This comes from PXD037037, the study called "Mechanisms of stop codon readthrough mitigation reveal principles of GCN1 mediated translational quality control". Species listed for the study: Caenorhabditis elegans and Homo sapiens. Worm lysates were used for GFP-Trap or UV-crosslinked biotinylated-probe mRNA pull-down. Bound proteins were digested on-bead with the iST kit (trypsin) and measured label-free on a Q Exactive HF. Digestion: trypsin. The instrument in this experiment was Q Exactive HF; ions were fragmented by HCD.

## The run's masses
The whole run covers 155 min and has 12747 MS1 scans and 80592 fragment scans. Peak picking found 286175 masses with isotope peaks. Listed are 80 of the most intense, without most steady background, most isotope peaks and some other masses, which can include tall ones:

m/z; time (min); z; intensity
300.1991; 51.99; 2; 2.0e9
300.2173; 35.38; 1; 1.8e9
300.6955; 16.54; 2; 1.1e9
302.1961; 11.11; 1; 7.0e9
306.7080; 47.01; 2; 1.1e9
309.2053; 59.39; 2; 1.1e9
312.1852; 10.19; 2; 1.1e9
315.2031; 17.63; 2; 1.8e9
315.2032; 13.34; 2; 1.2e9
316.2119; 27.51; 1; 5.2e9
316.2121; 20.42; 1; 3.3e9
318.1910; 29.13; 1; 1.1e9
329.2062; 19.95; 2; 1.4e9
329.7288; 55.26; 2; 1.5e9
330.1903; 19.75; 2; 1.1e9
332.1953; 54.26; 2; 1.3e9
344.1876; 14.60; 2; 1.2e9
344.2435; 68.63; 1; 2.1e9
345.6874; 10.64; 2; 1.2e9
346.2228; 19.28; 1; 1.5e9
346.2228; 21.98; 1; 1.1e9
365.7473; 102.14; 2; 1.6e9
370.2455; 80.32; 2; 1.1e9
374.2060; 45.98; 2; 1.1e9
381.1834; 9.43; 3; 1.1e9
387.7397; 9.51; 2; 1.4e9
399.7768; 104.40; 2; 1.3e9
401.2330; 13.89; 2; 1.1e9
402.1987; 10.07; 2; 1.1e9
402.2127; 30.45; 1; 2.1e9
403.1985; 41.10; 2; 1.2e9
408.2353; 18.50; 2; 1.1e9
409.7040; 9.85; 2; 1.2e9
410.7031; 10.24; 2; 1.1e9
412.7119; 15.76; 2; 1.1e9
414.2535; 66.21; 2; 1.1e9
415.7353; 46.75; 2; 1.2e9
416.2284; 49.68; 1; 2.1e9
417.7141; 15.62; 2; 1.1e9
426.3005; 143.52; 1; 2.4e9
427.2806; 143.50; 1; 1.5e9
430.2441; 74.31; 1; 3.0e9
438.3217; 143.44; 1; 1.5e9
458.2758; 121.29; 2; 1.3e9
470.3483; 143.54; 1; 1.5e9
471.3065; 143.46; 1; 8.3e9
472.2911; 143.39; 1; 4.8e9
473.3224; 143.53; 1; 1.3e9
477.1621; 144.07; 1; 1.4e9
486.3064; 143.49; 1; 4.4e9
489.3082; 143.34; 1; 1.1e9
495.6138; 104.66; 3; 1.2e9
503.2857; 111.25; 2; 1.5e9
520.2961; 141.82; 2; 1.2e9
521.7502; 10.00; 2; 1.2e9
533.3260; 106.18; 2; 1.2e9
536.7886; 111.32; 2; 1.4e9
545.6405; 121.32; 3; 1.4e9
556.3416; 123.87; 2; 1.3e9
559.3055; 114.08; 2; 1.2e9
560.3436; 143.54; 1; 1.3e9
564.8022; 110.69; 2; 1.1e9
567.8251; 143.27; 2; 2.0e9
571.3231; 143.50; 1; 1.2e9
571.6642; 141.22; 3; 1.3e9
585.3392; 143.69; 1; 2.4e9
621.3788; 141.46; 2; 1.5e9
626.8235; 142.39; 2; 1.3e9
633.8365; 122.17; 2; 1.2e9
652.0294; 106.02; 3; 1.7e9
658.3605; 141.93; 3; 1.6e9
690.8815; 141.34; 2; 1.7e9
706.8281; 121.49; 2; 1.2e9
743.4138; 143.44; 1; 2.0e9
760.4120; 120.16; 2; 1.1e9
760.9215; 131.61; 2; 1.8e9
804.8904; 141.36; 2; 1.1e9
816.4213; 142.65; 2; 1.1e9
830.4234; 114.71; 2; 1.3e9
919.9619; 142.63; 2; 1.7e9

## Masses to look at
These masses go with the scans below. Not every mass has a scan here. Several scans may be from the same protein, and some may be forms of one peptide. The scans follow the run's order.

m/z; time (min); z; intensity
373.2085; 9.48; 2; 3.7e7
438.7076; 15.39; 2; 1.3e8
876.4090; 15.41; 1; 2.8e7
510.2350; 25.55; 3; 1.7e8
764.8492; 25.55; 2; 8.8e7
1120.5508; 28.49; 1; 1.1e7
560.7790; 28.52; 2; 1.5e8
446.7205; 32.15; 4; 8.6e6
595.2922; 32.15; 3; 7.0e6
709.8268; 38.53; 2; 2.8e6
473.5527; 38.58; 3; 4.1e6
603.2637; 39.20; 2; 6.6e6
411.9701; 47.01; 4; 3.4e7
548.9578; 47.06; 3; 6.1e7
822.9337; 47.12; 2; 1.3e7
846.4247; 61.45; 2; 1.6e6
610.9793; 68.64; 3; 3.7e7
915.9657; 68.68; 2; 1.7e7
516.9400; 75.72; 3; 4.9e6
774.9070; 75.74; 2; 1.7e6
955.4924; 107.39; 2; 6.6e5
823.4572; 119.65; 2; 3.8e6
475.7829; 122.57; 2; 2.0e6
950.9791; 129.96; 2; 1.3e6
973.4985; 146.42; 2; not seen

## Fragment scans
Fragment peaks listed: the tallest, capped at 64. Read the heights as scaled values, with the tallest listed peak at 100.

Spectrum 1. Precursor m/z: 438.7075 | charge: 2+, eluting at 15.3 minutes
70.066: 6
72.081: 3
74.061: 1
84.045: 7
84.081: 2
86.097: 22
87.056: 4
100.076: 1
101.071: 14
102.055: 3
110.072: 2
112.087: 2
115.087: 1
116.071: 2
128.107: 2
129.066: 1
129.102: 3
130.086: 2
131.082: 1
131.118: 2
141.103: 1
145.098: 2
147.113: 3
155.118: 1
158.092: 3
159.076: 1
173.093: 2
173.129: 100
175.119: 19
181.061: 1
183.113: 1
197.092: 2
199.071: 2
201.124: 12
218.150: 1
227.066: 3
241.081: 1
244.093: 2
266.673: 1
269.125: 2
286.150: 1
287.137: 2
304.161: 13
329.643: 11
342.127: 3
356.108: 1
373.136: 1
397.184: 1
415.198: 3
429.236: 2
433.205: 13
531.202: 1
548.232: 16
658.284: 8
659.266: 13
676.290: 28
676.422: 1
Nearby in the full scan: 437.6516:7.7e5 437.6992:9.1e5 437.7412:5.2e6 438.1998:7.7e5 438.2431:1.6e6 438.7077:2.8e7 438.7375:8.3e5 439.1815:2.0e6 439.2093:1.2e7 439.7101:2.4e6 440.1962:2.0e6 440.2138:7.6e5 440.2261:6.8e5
Ranking:
1) SLQDEER: 95%
Peaks accounted for:
- 173.129: a2
- 676.290: y5
- 86.097: imm L/I
- 175.119: y1
- 548.232: y4
- 101.071: imm Q
- 304.161: y2
- 659.266: y5-NH3
- 433.205: y3
- 201.124: b2
- 329.643: y5-H2O++
- 658.284: y5-H2O
- 84.045: imm E-H2O
- 102.055: imm E
- 415.198: y3-H2O
- 158.092: y1-NH3
- 244.093: int. QD
- 112.087: imm R-NH3
- 287.137: y2-NH3
- 286.150: y2-H2O
- 531.202: y4-NH3
- 183.113: b2-H2O
- 373.136: int. QDE

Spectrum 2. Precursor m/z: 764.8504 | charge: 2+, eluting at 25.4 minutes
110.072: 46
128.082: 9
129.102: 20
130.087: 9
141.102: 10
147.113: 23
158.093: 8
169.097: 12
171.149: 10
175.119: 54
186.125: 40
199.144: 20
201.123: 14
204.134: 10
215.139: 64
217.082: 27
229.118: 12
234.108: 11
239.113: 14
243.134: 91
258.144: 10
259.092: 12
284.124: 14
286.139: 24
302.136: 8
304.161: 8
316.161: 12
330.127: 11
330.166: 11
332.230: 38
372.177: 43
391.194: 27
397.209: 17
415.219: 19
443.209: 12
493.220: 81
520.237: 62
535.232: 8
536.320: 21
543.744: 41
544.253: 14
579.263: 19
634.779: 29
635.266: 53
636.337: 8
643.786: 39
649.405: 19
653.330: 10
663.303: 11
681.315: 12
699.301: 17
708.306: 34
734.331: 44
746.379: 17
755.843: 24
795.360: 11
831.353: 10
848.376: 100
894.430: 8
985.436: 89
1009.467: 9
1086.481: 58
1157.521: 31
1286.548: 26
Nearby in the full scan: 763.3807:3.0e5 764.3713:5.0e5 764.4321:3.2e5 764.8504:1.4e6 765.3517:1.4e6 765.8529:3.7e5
Ranking:
1) LEEATHNVDESER: 99%
Peaks accounted for:
- 848.376: y7
- 243.134: b2
- 985.436: y8
- 493.220: y8++
- 215.139: a2
- 520.237: y4
- 1086.481: y9
- 175.119: y1
- 635.266: y5
- 110.072: imm H
- 734.331: y6
- 372.177: b3
- 543.744: y9++
- 643.786: y11++
- 708.306: y12++
- 1157.521: y10
- 634.779: y11-H2O++
- 217.082: int. ES
- 391.194: y3
- 1286.548: y11
- 755.843: prec-H2O++
- 415.219: a4
- 579.263: y10++
- 699.301: y12-H2O++
- 239.113: int. TH
- 284.124: int. EAT-H2O
- 681.315: b6
- 443.209: b4
- 259.092: int. EE
- 663.303: b6-H2O
- 795.360: b7
- 330.127: int. EEA
- 653.330: a6
- 831.353: y7-NH3
- 1009.467: b9
- 894.430: b8
- 158.093: y1-NH3
- 304.161: y2
- 302.136: int. EAT
- 535.232: y9-NH3++

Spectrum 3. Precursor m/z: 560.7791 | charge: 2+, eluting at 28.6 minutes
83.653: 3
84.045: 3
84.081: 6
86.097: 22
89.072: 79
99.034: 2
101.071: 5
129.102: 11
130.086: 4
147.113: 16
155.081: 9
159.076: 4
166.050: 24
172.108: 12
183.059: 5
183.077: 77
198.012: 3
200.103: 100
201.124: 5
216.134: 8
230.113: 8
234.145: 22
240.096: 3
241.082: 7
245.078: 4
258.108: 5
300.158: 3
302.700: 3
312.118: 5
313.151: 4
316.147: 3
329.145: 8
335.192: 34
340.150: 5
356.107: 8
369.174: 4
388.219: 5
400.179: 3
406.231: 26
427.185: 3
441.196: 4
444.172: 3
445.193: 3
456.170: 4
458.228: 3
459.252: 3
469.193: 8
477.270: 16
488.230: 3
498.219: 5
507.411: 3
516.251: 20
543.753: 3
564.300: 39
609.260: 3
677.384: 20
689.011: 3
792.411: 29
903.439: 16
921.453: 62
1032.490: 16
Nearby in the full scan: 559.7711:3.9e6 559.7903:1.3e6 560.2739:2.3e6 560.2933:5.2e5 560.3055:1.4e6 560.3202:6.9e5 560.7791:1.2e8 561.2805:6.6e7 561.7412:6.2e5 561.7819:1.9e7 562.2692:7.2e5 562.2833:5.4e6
Ranking:
1) AQEDLSAATSK: 99%
Peaks accounted for:
- 200.103: b2
- 183.077: b2-NH3
- 921.453: y9
- 564.300: y6
- 335.192: y3
- 792.411: y8
- 406.231: y4
- 86.097: imm L/I
- 234.145: y2
- 516.251: y10-H2O++
- 677.384: y7
- 147.113: y1
- 903.439: y9-H2O
- 477.270: y5
- 1032.490: y10-NH3
- 172.108: a2
- 129.102: y1-H2O
- 216.134: y2-H2O
- 329.145: b3
- 230.113: int. SAA
- 84.081: imm K-NH3
- 312.118: b3-NH3
- 258.108: int. QE
- 388.219: y4-H2O
- 101.071: imm Q
- 201.124: int. LS
- 159.076: int. SA
- 130.086: y1-NH3
- 245.078: int. ED
- 444.172: b4
- 445.193: int. EDLS
- 84.045: imm E-H2O
- 240.096: int. QE-H2O
- 459.252: y5-H2O

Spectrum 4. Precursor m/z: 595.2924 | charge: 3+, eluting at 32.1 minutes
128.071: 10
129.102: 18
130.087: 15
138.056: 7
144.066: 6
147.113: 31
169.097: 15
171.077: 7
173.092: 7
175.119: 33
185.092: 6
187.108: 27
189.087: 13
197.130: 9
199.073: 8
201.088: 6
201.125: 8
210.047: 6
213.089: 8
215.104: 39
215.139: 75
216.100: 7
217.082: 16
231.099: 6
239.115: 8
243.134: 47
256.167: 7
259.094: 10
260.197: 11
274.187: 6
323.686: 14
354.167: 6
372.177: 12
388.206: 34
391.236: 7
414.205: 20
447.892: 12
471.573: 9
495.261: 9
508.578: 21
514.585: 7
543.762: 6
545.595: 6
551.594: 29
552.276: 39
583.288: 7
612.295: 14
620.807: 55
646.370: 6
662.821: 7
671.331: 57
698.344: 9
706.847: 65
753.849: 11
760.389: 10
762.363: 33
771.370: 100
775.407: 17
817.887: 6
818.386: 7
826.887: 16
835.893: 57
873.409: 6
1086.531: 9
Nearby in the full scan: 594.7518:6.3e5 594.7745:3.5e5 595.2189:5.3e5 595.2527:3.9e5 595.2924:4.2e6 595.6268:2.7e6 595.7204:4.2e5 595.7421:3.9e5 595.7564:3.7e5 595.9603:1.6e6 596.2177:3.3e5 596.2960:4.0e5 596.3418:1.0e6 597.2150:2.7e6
Against scan 2, this peptide measures about 255.17 Da heavier. Shared peaks include scan 2's b2, b3 and y1. Moved by the same mass, divided by the ion's charge: scan 2's y3 to 646.370 (y5 here), y4 to 775.407 (y6 here), y8++ to 620.807 (y10++ here), y9++ to 671.331 (y11++ here), y10++ to 706.847 (y12++ here).
Ranking:
1) LEEATHNVDESERVR: 99%
Peaks accounted for:
- 771.370: y13++
- 215.139: a2
- 706.847: y12++
- 835.893: y14++
- 671.331: y11++
- 620.807: y10++
- 243.134: b2
- 215.104: int. VD
- 552.276: y9++
- 388.206: y6++
- 762.363: y13-H2O++
- 175.119: y1
- 187.108: int. VD-CO
- 775.407: y6
- 826.887: y14-H2O++
- 217.082: int. ES
- 612.295: y10-NH3++
- 323.686: y5++
- 189.087: int. ES-CO
- 372.177: b3
- 259.094: int. EE
- 495.261: y8++
- 199.073: int. ES-H2O
- 239.115: int. TH
- 662.821: y11-NH3++
- 173.092: int. AT
- 514.585: y13+++
- 274.187: y2
- 646.370: y5
- 231.099: int. EE-CO
- 873.409: y7-NH3
- 201.088: int. EA
- 354.167: b3-H2O
- 543.762: y9-NH3++

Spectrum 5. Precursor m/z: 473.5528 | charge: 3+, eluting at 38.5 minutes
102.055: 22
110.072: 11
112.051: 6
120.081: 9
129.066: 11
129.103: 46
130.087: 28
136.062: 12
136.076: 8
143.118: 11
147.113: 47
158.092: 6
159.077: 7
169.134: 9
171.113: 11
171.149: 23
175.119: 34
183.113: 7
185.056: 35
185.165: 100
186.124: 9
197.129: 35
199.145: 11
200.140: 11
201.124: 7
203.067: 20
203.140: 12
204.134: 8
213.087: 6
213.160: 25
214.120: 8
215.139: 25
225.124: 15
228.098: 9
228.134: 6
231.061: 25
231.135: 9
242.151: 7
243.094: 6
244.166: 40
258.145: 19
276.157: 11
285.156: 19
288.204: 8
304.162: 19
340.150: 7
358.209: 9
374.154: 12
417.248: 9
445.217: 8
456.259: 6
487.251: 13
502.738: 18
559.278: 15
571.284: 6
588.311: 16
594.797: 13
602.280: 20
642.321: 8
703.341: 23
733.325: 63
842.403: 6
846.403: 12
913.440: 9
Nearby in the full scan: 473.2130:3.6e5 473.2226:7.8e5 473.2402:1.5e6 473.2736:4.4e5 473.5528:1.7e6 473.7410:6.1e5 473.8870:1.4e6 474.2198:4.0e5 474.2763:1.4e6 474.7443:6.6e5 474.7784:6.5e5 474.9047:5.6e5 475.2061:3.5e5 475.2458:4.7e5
Ranking:
1) DN[+0.9840]ALDRADAAEEK: 98%
Peaks accounted for:
- 147.113: y1
- 129.103: y1-H2O
- 130.087: y1-NH3
- 231.061: b2
- 102.055: imm E
- 203.067: a2
- 258.145: y2-H2O
- 502.738: y9++
- 559.278: y10++
- 594.797: y11++
- 276.157: y2
- 456.259: int. ALDR

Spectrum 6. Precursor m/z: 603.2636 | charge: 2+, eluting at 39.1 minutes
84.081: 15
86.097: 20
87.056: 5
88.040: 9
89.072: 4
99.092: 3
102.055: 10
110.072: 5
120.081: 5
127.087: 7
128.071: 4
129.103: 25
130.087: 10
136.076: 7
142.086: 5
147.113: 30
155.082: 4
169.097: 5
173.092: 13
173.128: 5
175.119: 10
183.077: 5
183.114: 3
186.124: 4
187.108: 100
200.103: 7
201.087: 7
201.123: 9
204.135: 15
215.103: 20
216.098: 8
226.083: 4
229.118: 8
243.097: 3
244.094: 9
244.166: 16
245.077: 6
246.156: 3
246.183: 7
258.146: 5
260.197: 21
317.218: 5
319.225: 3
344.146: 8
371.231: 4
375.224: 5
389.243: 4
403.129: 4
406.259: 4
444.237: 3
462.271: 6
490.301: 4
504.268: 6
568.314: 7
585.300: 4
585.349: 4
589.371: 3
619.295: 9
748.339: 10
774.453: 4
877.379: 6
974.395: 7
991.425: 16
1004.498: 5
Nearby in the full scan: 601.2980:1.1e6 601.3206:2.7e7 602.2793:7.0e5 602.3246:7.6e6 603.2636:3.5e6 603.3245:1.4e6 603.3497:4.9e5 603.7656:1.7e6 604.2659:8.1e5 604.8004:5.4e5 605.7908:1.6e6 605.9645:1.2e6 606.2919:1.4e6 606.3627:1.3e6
Ranking:
1) DVNEEDDELK: 99%
Peaks accounted for:
- 187.108: a2
- 147.113: y1
- 129.103: y1-H2O
- 260.197: y2
- 215.103: b2
- 86.097: imm L/I
- 991.425: y8
- 84.081: imm K-NH3
- 748.339: y6
- 130.087: y1-NH3
- 102.055: imm E
- 244.094: int. NE
- 619.295: y5
- 88.040: a1
- 216.098: int. NE-CO
- 974.395: y8-NH3
- 877.379: y7
- 504.268: y4
- 245.077: int. ED
- 87.056: imm N
- 389.243: y3
- 226.083: int. NE-H2O
- 371.231: y3-H2O
Likely also present: AEDDGQVTTIR, 2+, precursor 602.80. Ions: y1 175.119, b2 201.087, y4 490.301, y5 589.371, y7 774.453, y9 1004.498

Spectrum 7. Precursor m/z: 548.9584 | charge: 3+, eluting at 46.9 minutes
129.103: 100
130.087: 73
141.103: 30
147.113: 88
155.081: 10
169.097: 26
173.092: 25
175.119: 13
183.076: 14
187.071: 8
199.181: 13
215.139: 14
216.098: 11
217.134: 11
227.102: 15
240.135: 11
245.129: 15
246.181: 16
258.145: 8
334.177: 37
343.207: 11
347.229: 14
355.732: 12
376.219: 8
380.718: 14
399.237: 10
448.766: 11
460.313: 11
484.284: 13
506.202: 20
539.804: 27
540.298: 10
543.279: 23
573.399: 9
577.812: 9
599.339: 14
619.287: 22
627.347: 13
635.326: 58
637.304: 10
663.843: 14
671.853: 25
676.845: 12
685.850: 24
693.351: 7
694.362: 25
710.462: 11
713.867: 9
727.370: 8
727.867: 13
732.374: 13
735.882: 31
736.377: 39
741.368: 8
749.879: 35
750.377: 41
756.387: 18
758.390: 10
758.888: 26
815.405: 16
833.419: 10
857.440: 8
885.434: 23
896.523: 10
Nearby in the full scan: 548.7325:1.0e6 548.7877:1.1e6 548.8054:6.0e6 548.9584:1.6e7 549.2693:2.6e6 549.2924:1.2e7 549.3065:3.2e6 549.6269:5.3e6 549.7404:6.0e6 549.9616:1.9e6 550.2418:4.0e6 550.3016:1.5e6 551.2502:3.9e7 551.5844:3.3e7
Ranking:
1) LERVEEELRDTQK: 99%
Peaks accounted for:
- 129.103: y1-H2O
- 147.113: y1
- 130.087: y1-NH3
- 635.326: b10++
- 750.377: b12++ iso1
- 749.879: b12++
- 685.850: b11++
- 885.434: b7
- 543.279: prec-NH3+++
- 756.387: b6
- 380.718: y6++
- 215.139: a2
- 627.347: b5
- 676.845: b11-H2O++
- 399.237: b3
- 577.812: b9++
- 258.145: y2-NH3
- 376.219: y3
- 857.440: a7
- 741.368: b12-NH3++
- 693.351: y11-NH3++

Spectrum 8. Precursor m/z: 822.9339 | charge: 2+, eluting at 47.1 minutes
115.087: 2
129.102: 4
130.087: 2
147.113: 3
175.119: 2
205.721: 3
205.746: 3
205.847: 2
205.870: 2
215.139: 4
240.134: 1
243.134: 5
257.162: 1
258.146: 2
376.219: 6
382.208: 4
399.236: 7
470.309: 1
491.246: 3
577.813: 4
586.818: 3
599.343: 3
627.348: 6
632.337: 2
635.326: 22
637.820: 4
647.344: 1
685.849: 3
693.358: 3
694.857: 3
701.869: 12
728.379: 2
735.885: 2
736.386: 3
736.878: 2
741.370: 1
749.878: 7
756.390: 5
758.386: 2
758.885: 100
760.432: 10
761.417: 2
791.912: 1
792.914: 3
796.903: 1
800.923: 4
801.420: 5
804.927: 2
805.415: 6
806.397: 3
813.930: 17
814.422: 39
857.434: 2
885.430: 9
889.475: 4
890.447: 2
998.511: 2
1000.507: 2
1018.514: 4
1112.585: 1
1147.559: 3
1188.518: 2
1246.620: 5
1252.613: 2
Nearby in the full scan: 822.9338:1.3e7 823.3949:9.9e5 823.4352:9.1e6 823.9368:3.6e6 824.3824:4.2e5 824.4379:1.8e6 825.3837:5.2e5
The same neutral mass as scan 7, at another charge and at about the same time. The peaks in common include scan 7's b6, b7, b9++, b10++, b11++, b12++, y1 and y3.
Ranking:
1) LERVEEELRDTQK: 99%
Peaks accounted for:
- 814.422: prec-NH3++
- 635.326: b10++
- 813.930: prec-H2O++
- 701.869: y11++
- 760.432: y6
- 885.430: b7
- 399.236: b3
- 749.878: b12++
- 627.348: b5
- 376.219: y3
- 756.390: b6
- 243.134: b2
- 1246.620: y10
- 382.208: b3-NH3
- 129.102: y1-H2O
- 215.139: a2
- 1018.514: y8
- 577.813: b9++
- 889.475: y7
- 693.358: y11-NH3++
- 1147.559: y9
- 147.113: y1
- 491.246: y4
- 685.849: b11++
- 1252.613: b10-NH3
- 857.434: a7
- 998.511: b8
- 130.087: y1-NH3
- 258.146: y2-NH3
- 1000.507: y8-H2O
- 741.370: b12-NH3++
- 647.344: y5
- 257.162: y2-H2O

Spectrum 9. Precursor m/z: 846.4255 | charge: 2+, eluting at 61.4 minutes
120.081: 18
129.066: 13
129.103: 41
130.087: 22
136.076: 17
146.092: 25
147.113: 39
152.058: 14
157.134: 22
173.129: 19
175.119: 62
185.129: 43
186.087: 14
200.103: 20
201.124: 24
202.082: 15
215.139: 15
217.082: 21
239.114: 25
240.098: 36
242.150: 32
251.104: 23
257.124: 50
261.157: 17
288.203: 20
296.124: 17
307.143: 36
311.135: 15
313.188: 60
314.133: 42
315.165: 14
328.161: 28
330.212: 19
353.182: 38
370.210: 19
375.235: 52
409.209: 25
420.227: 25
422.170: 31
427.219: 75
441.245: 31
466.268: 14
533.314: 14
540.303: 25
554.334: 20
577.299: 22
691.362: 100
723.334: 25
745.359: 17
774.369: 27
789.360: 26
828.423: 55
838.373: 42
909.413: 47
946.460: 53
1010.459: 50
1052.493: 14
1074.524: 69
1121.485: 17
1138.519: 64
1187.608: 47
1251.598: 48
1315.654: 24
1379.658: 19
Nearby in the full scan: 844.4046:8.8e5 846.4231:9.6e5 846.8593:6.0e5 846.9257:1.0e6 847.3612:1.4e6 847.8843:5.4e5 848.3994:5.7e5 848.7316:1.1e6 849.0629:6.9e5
Ranking:
1) LAQQLQTANM[+15.9949]SDSIR: 99%
Peaks accounted for:
- 1074.524: y10-CH4SO
- 1138.519: y10
- 175.119: y1
- 313.188: b3
- 946.460: y9-CH4SO
- 375.235: y3
- 1010.459: y9
- 1251.598: y11
- 1187.608: y11-CH4SO
- 909.413: y8
- 185.129: b2
- 838.373: y7
- 441.245: b4
- 328.161: int. AQQ
- 157.134: a2
- 577.299: y5
- 288.203: y2
- 554.334: b5
- 370.210: int. QQL
- 1379.658: y12
- 1121.485: y10-NH3
- 745.359: y13-H2O++

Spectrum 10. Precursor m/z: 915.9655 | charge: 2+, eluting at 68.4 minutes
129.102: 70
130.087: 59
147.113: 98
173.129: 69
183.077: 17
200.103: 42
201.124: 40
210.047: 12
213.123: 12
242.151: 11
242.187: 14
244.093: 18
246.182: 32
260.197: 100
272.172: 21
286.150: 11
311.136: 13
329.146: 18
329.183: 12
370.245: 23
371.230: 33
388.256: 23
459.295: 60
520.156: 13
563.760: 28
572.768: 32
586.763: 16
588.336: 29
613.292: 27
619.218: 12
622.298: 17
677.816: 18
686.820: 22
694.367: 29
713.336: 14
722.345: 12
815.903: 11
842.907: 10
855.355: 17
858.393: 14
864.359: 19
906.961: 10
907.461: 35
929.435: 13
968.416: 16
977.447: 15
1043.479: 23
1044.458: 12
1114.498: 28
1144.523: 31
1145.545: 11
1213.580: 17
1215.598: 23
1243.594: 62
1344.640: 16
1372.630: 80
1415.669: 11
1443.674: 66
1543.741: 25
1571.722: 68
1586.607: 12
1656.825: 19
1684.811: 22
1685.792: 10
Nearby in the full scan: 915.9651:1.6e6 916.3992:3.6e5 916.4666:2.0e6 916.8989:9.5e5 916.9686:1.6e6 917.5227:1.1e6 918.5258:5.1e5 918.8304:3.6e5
Ranking:
1) SLQDEERANTVEAQLK: 99%
Peaks accounted for:
- 260.197: y2
- 147.113: y1
- 1372.630: b12
- 129.102: y1-H2O
- 173.129: a2
- 1571.722: b14
- 1443.674: b13
- 1243.594: b11
- 459.295: y4
- 130.087: y1-NH3
- 200.103: int. AQ
- 201.124: b2
- 907.461: prec-NH3++
- 371.230: y3-NH3
- 572.768: b10++
- 1144.523: b10
- 694.367: y12++
- 588.336: y5
- 563.760: b10-H2O++
- 613.292: b11-H2O++
- 1543.741: a14
- 1215.598: a11
- 370.245: y3-H2O
- 388.256: y3
- 1043.479: b9
- 1684.811: b15
- 686.820: b12++
- 1656.825: a15
- 329.146: int. EAQ
- 677.816: b12-H2O++
- 244.093: int. QD
- 622.298: b11++
- 1344.640: a12
- 713.336: b13-H2O++
- 242.187: y2-H2O
- 858.393: b7
- 929.435: b8
- 311.136: int. EAQ-H2O
- 329.183: b3
- 722.345: b13++
- 242.151: int. LQ
- 1415.669: a13
- 815.903: y14++
- 286.150: int. ER
- 842.907: b15++
- 906.961: prec-H2O++

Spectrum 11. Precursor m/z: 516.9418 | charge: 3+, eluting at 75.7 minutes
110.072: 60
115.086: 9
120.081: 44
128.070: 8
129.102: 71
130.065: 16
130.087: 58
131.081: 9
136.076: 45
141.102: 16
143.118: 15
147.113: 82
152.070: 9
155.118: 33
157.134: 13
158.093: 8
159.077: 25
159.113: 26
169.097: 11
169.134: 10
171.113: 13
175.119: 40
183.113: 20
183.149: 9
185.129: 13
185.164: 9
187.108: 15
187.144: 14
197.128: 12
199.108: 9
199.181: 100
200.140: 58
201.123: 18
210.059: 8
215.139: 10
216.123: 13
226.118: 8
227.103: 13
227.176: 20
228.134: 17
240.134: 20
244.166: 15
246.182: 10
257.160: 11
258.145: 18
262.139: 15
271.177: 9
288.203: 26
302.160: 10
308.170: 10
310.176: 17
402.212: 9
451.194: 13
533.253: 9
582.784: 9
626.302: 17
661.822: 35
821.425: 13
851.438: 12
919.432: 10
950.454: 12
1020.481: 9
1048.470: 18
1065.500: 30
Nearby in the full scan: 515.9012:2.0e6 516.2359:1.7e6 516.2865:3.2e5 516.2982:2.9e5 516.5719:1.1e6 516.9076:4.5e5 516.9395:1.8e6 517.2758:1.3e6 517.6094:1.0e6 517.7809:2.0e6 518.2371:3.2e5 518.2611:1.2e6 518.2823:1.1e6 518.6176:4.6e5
Ranking:
1) LIASVDEFRNEQK: 99%
Peaks accounted for:
- 199.181: a2
- 147.113: y1
- 129.102: y1-H2O
- 130.087: y1-NH3
- 120.081: imm F
- 661.822: y11++
- 1065.500: y8
- 227.176: b2
- 1048.470: y8-NH3
- 258.145: y2-NH3
- 626.302: y10++
- 821.425: y6
- 257.160: y2-H2O
- 402.212: y6-H2O++
- 533.253: y8++
- 582.784: y9++

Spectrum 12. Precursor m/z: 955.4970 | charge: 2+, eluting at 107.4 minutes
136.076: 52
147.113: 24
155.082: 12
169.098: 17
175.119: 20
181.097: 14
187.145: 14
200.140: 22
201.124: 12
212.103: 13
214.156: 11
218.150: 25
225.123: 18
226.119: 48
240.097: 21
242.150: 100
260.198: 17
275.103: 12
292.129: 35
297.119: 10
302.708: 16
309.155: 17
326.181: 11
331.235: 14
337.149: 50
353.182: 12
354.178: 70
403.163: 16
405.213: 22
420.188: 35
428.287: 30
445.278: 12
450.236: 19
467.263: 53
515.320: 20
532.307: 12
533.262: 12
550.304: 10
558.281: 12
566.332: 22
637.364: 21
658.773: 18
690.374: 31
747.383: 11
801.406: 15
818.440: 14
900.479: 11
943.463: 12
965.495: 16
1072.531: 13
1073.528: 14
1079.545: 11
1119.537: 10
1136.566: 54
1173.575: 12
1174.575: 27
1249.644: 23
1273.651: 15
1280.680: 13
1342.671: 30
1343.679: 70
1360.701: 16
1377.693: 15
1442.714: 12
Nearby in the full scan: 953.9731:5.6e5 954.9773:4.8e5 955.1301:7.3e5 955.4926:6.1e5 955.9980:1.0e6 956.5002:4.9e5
Ranking:
1) LQYQQLGNFQGTSNLAK: 99%
Peaks accounted for:
- 242.150: b2
- 1136.566: y11
- 136.076: imm Y
- 420.188: int. QYQ
- 690.374: y7
- 218.150: y2
- 147.113: y1
- 1249.644: y12
- 405.213: b3
- 200.140: y2-H2O
- 225.123: b2-NH3
- 965.495: y9
- 1360.701: y13-NH3
- 1377.693: y13
- 801.406: y8-NH3
- 331.235: y3
- 818.440: y8
- 445.278: y4
- 533.262: b4
- 532.307: y5
- 201.124: y2-NH3
- 214.156: a2
- 1079.545: y10
- 1119.537: y11-NH3

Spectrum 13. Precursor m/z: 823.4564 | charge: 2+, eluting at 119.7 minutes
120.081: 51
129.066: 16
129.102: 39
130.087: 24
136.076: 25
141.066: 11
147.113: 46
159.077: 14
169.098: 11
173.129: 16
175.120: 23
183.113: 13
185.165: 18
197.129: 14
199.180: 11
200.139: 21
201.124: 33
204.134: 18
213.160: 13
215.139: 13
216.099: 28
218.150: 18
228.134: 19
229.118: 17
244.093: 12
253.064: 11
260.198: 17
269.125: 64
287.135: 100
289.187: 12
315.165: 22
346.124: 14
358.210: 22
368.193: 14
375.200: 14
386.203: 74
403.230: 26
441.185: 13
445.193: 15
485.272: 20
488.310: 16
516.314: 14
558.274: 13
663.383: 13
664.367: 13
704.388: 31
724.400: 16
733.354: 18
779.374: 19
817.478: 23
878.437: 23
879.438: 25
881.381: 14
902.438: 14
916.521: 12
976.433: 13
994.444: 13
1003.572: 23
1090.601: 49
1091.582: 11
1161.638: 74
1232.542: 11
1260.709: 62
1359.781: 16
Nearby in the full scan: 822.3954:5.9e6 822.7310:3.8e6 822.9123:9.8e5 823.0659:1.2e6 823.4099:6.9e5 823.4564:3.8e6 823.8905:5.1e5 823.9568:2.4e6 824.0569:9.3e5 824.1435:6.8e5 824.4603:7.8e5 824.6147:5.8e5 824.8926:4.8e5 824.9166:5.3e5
Ranking:
1) ASQVVASSVISEEVLK: 99%
Peaks accounted for:
- 287.135: b3
- 386.203: b4
- 1161.638: y11
- 269.125: b3-H2O
- 1260.709: y12
- 1090.601: y10
- 147.113: y1
- 129.102: y1-H2O
- 201.124: int. IS
- 704.388: y6
- 216.099: int. SQ
- 130.087: y1-NH3
- 817.478: y7
- 1003.572: y9
- 358.210: a4
- 315.165: int. SQV
- 200.139: int. QV-CO
- 485.272: b5
- 228.134: int. QV
- 185.165: int. VI-CO
- 229.118: int. EV
- 260.198: y2
- 173.129: int. IS-CO
- 1359.781: y13
- 488.310: y4
- 445.193: int. SEEV
- 368.193: b4-H2O
- 346.124: int. SEE
- 159.077: b2
- 213.160: int. VI
- 183.113: int. IS-H2O
- 141.066: b2-H2O

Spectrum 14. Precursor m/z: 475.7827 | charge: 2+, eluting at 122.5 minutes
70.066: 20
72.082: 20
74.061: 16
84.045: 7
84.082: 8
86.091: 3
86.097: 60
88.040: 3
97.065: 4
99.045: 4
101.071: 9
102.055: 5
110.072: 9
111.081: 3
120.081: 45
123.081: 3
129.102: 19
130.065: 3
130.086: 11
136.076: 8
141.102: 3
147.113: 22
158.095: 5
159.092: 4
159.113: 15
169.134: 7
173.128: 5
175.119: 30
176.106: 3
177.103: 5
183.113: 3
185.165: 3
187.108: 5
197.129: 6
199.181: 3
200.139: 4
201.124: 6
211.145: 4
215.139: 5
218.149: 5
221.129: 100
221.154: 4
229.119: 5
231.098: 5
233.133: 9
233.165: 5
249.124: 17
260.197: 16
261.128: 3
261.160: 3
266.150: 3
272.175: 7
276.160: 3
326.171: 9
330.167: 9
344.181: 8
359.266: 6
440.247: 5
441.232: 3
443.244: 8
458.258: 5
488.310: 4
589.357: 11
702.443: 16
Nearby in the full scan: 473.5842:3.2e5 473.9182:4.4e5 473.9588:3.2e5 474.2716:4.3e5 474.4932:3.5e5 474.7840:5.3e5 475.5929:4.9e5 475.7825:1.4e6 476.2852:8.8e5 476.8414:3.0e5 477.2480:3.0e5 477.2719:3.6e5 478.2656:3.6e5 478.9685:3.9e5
Ranking:
1) TFLTEVLK: 99%
Peaks accounted for:
- 221.129: a2
- 86.097: imm L/I
- 120.081: imm F
- 147.113: y1
- 72.082: imm V
- 129.102: y1-H2O
- 249.124: b2
- 260.197: y2
- 702.443: y6
- 74.061: a1
- 130.086: y1-NH3
- 589.357: y5
- 326.171: int. LTE-H2O
- 330.167: int. TEV
- 344.181: int. LTE
- 84.082: imm K-NH3
- 84.045: imm E-H2O
- 201.124: int. EV-CO
- 197.129: int. LT-H2O
- 359.266: y3
- 215.139: int. LT
- 231.098: int. TE
- 102.055: imm E
- 233.165: int. FL-CO
- 229.119: int. EV
- 488.310: y4
- 261.160: int. FL

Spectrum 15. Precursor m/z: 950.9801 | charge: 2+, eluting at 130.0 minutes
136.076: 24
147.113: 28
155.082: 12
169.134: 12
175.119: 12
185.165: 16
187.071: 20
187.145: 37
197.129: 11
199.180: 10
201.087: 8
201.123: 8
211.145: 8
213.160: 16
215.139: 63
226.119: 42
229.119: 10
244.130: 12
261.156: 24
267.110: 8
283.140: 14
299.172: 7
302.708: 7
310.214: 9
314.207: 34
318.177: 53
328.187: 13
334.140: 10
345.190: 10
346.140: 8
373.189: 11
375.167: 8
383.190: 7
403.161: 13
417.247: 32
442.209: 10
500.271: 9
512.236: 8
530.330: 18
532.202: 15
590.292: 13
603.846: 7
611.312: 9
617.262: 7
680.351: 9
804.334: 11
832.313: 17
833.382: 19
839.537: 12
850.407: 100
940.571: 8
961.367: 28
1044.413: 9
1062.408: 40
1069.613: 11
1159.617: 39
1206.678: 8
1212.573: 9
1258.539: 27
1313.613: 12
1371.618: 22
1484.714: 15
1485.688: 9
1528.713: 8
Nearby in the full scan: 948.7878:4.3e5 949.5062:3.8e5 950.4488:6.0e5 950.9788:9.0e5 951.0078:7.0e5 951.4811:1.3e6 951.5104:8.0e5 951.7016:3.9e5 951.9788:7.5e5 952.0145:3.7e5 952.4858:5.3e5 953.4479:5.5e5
Ranking:
1) [-17.0265]-QSFGEYHETPVILVGNK: 99%
Peaks accounted for:
- 318.177: y3
- 1062.408: b9
- 417.247: y4
- 147.113: y1
- 961.367: b8
- 1258.539: b11
- 136.076: imm Y
- 261.156: y2
- 1371.618: b12
- 530.330: y5
- 832.313: b7
- 532.202: b5
- 1484.714: b13
- 403.161: b4
- 839.537: y8
- 244.130: y2-NH3
- 804.334: a7
- 1069.613: y10
- 334.140: int. FGE
- 310.214: int. PVI
- 1044.413: b9-H2O
- 1206.678: y11
- 940.571: y9
- 375.167: a4
- 346.140: b3
- 603.846: y11++

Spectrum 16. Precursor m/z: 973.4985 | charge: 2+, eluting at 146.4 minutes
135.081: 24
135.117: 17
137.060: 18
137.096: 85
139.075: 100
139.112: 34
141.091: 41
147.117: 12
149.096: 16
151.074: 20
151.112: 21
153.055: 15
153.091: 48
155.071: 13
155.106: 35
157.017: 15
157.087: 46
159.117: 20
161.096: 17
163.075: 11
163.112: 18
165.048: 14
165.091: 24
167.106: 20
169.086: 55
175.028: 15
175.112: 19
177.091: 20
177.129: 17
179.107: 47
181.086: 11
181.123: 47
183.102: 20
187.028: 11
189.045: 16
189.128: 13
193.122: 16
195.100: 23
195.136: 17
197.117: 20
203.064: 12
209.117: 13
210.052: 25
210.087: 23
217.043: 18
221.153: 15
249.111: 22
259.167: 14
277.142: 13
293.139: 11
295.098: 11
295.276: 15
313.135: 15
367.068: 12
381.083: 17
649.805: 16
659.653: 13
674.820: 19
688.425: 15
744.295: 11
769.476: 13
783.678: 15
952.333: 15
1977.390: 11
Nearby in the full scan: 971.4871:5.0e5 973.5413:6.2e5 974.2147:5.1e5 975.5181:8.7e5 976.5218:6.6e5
Ranking:
1) SQNPEGMDFLGERVPIR with an M+1 precursor: 50%
Peaks accounted for:
- 769.476: y6
- 744.295: b7

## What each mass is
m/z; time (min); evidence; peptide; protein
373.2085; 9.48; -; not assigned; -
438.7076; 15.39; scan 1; SLQDEER; lev-11
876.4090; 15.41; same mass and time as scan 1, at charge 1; SLQDEER; lev-11
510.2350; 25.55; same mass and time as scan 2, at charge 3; LEEATHNVDESER; lev-11
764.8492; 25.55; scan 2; LEEATHNVDESER; lev-11
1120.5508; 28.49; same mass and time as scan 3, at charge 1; AQEDLSAATSK; lev-11
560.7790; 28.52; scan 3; AQEDLSAATSK; lev-11
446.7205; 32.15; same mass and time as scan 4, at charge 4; LEEATHNVDESERVR; lev-11
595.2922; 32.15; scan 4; LEEATHNVDESERVR; lev-11
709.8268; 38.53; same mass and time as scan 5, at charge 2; DN[+0.9840]ALDRADAAEEK; lev-11
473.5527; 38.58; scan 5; DN[+0.9840]ALDRADAAEEK; lev-11
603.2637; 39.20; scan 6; DVNEEDDELK; R144.12
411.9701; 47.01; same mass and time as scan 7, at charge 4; LERVEEELRDTQK; lev-11
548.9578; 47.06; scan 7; LERVEEELRDTQK; lev-11
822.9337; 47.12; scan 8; LERVEEELRDTQK; lev-11
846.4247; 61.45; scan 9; LAQQLQTANM[+15.9949]SDSIR; cand-1
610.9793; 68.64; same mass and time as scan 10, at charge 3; SLQDEERANTVEAQLK; lev-11
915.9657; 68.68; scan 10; SLQDEERANTVEAQLK; lev-11
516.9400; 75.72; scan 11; LIASVDEFRNEQK; C06A6.4
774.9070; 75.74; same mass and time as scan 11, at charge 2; LIASVDEFRNEQK; C06A6.4
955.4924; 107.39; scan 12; LQYQQLGNFQGTSNLAK; ctsa-3.1
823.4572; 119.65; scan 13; ASQVVASSVISEEVLK; TPR_REGION domain-containing protein (Q93410)
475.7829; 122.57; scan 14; TFLTEVLK; TPR_REGION domain-containing protein (Q93410)
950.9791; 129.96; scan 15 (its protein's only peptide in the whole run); [-17.0265]-QSFGEYHETPVILVGNK; miro-1 (rests on one peptide)
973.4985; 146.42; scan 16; SQNPEGMDFLGERVPIR with an M+1 precursor (uncertain); R144.12, if the peptide is right

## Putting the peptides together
- Scans 1, 2, 3, 4, 5, 7, 8 and 10: 7 peptides of Tropomyosin isoforms a/b/d/f (lev-11, Q22866). These scans cover residues 16-28, 36-48, 60-70, 113-127 and 134-149 of its 284 residues.
- Scans 13 and 14: 2 peptides of TPR_REGION domain-containing protein (CELE_D2005.4, Q93410). These scans cover residues 242-249 and 925-940 of its 1048 residues.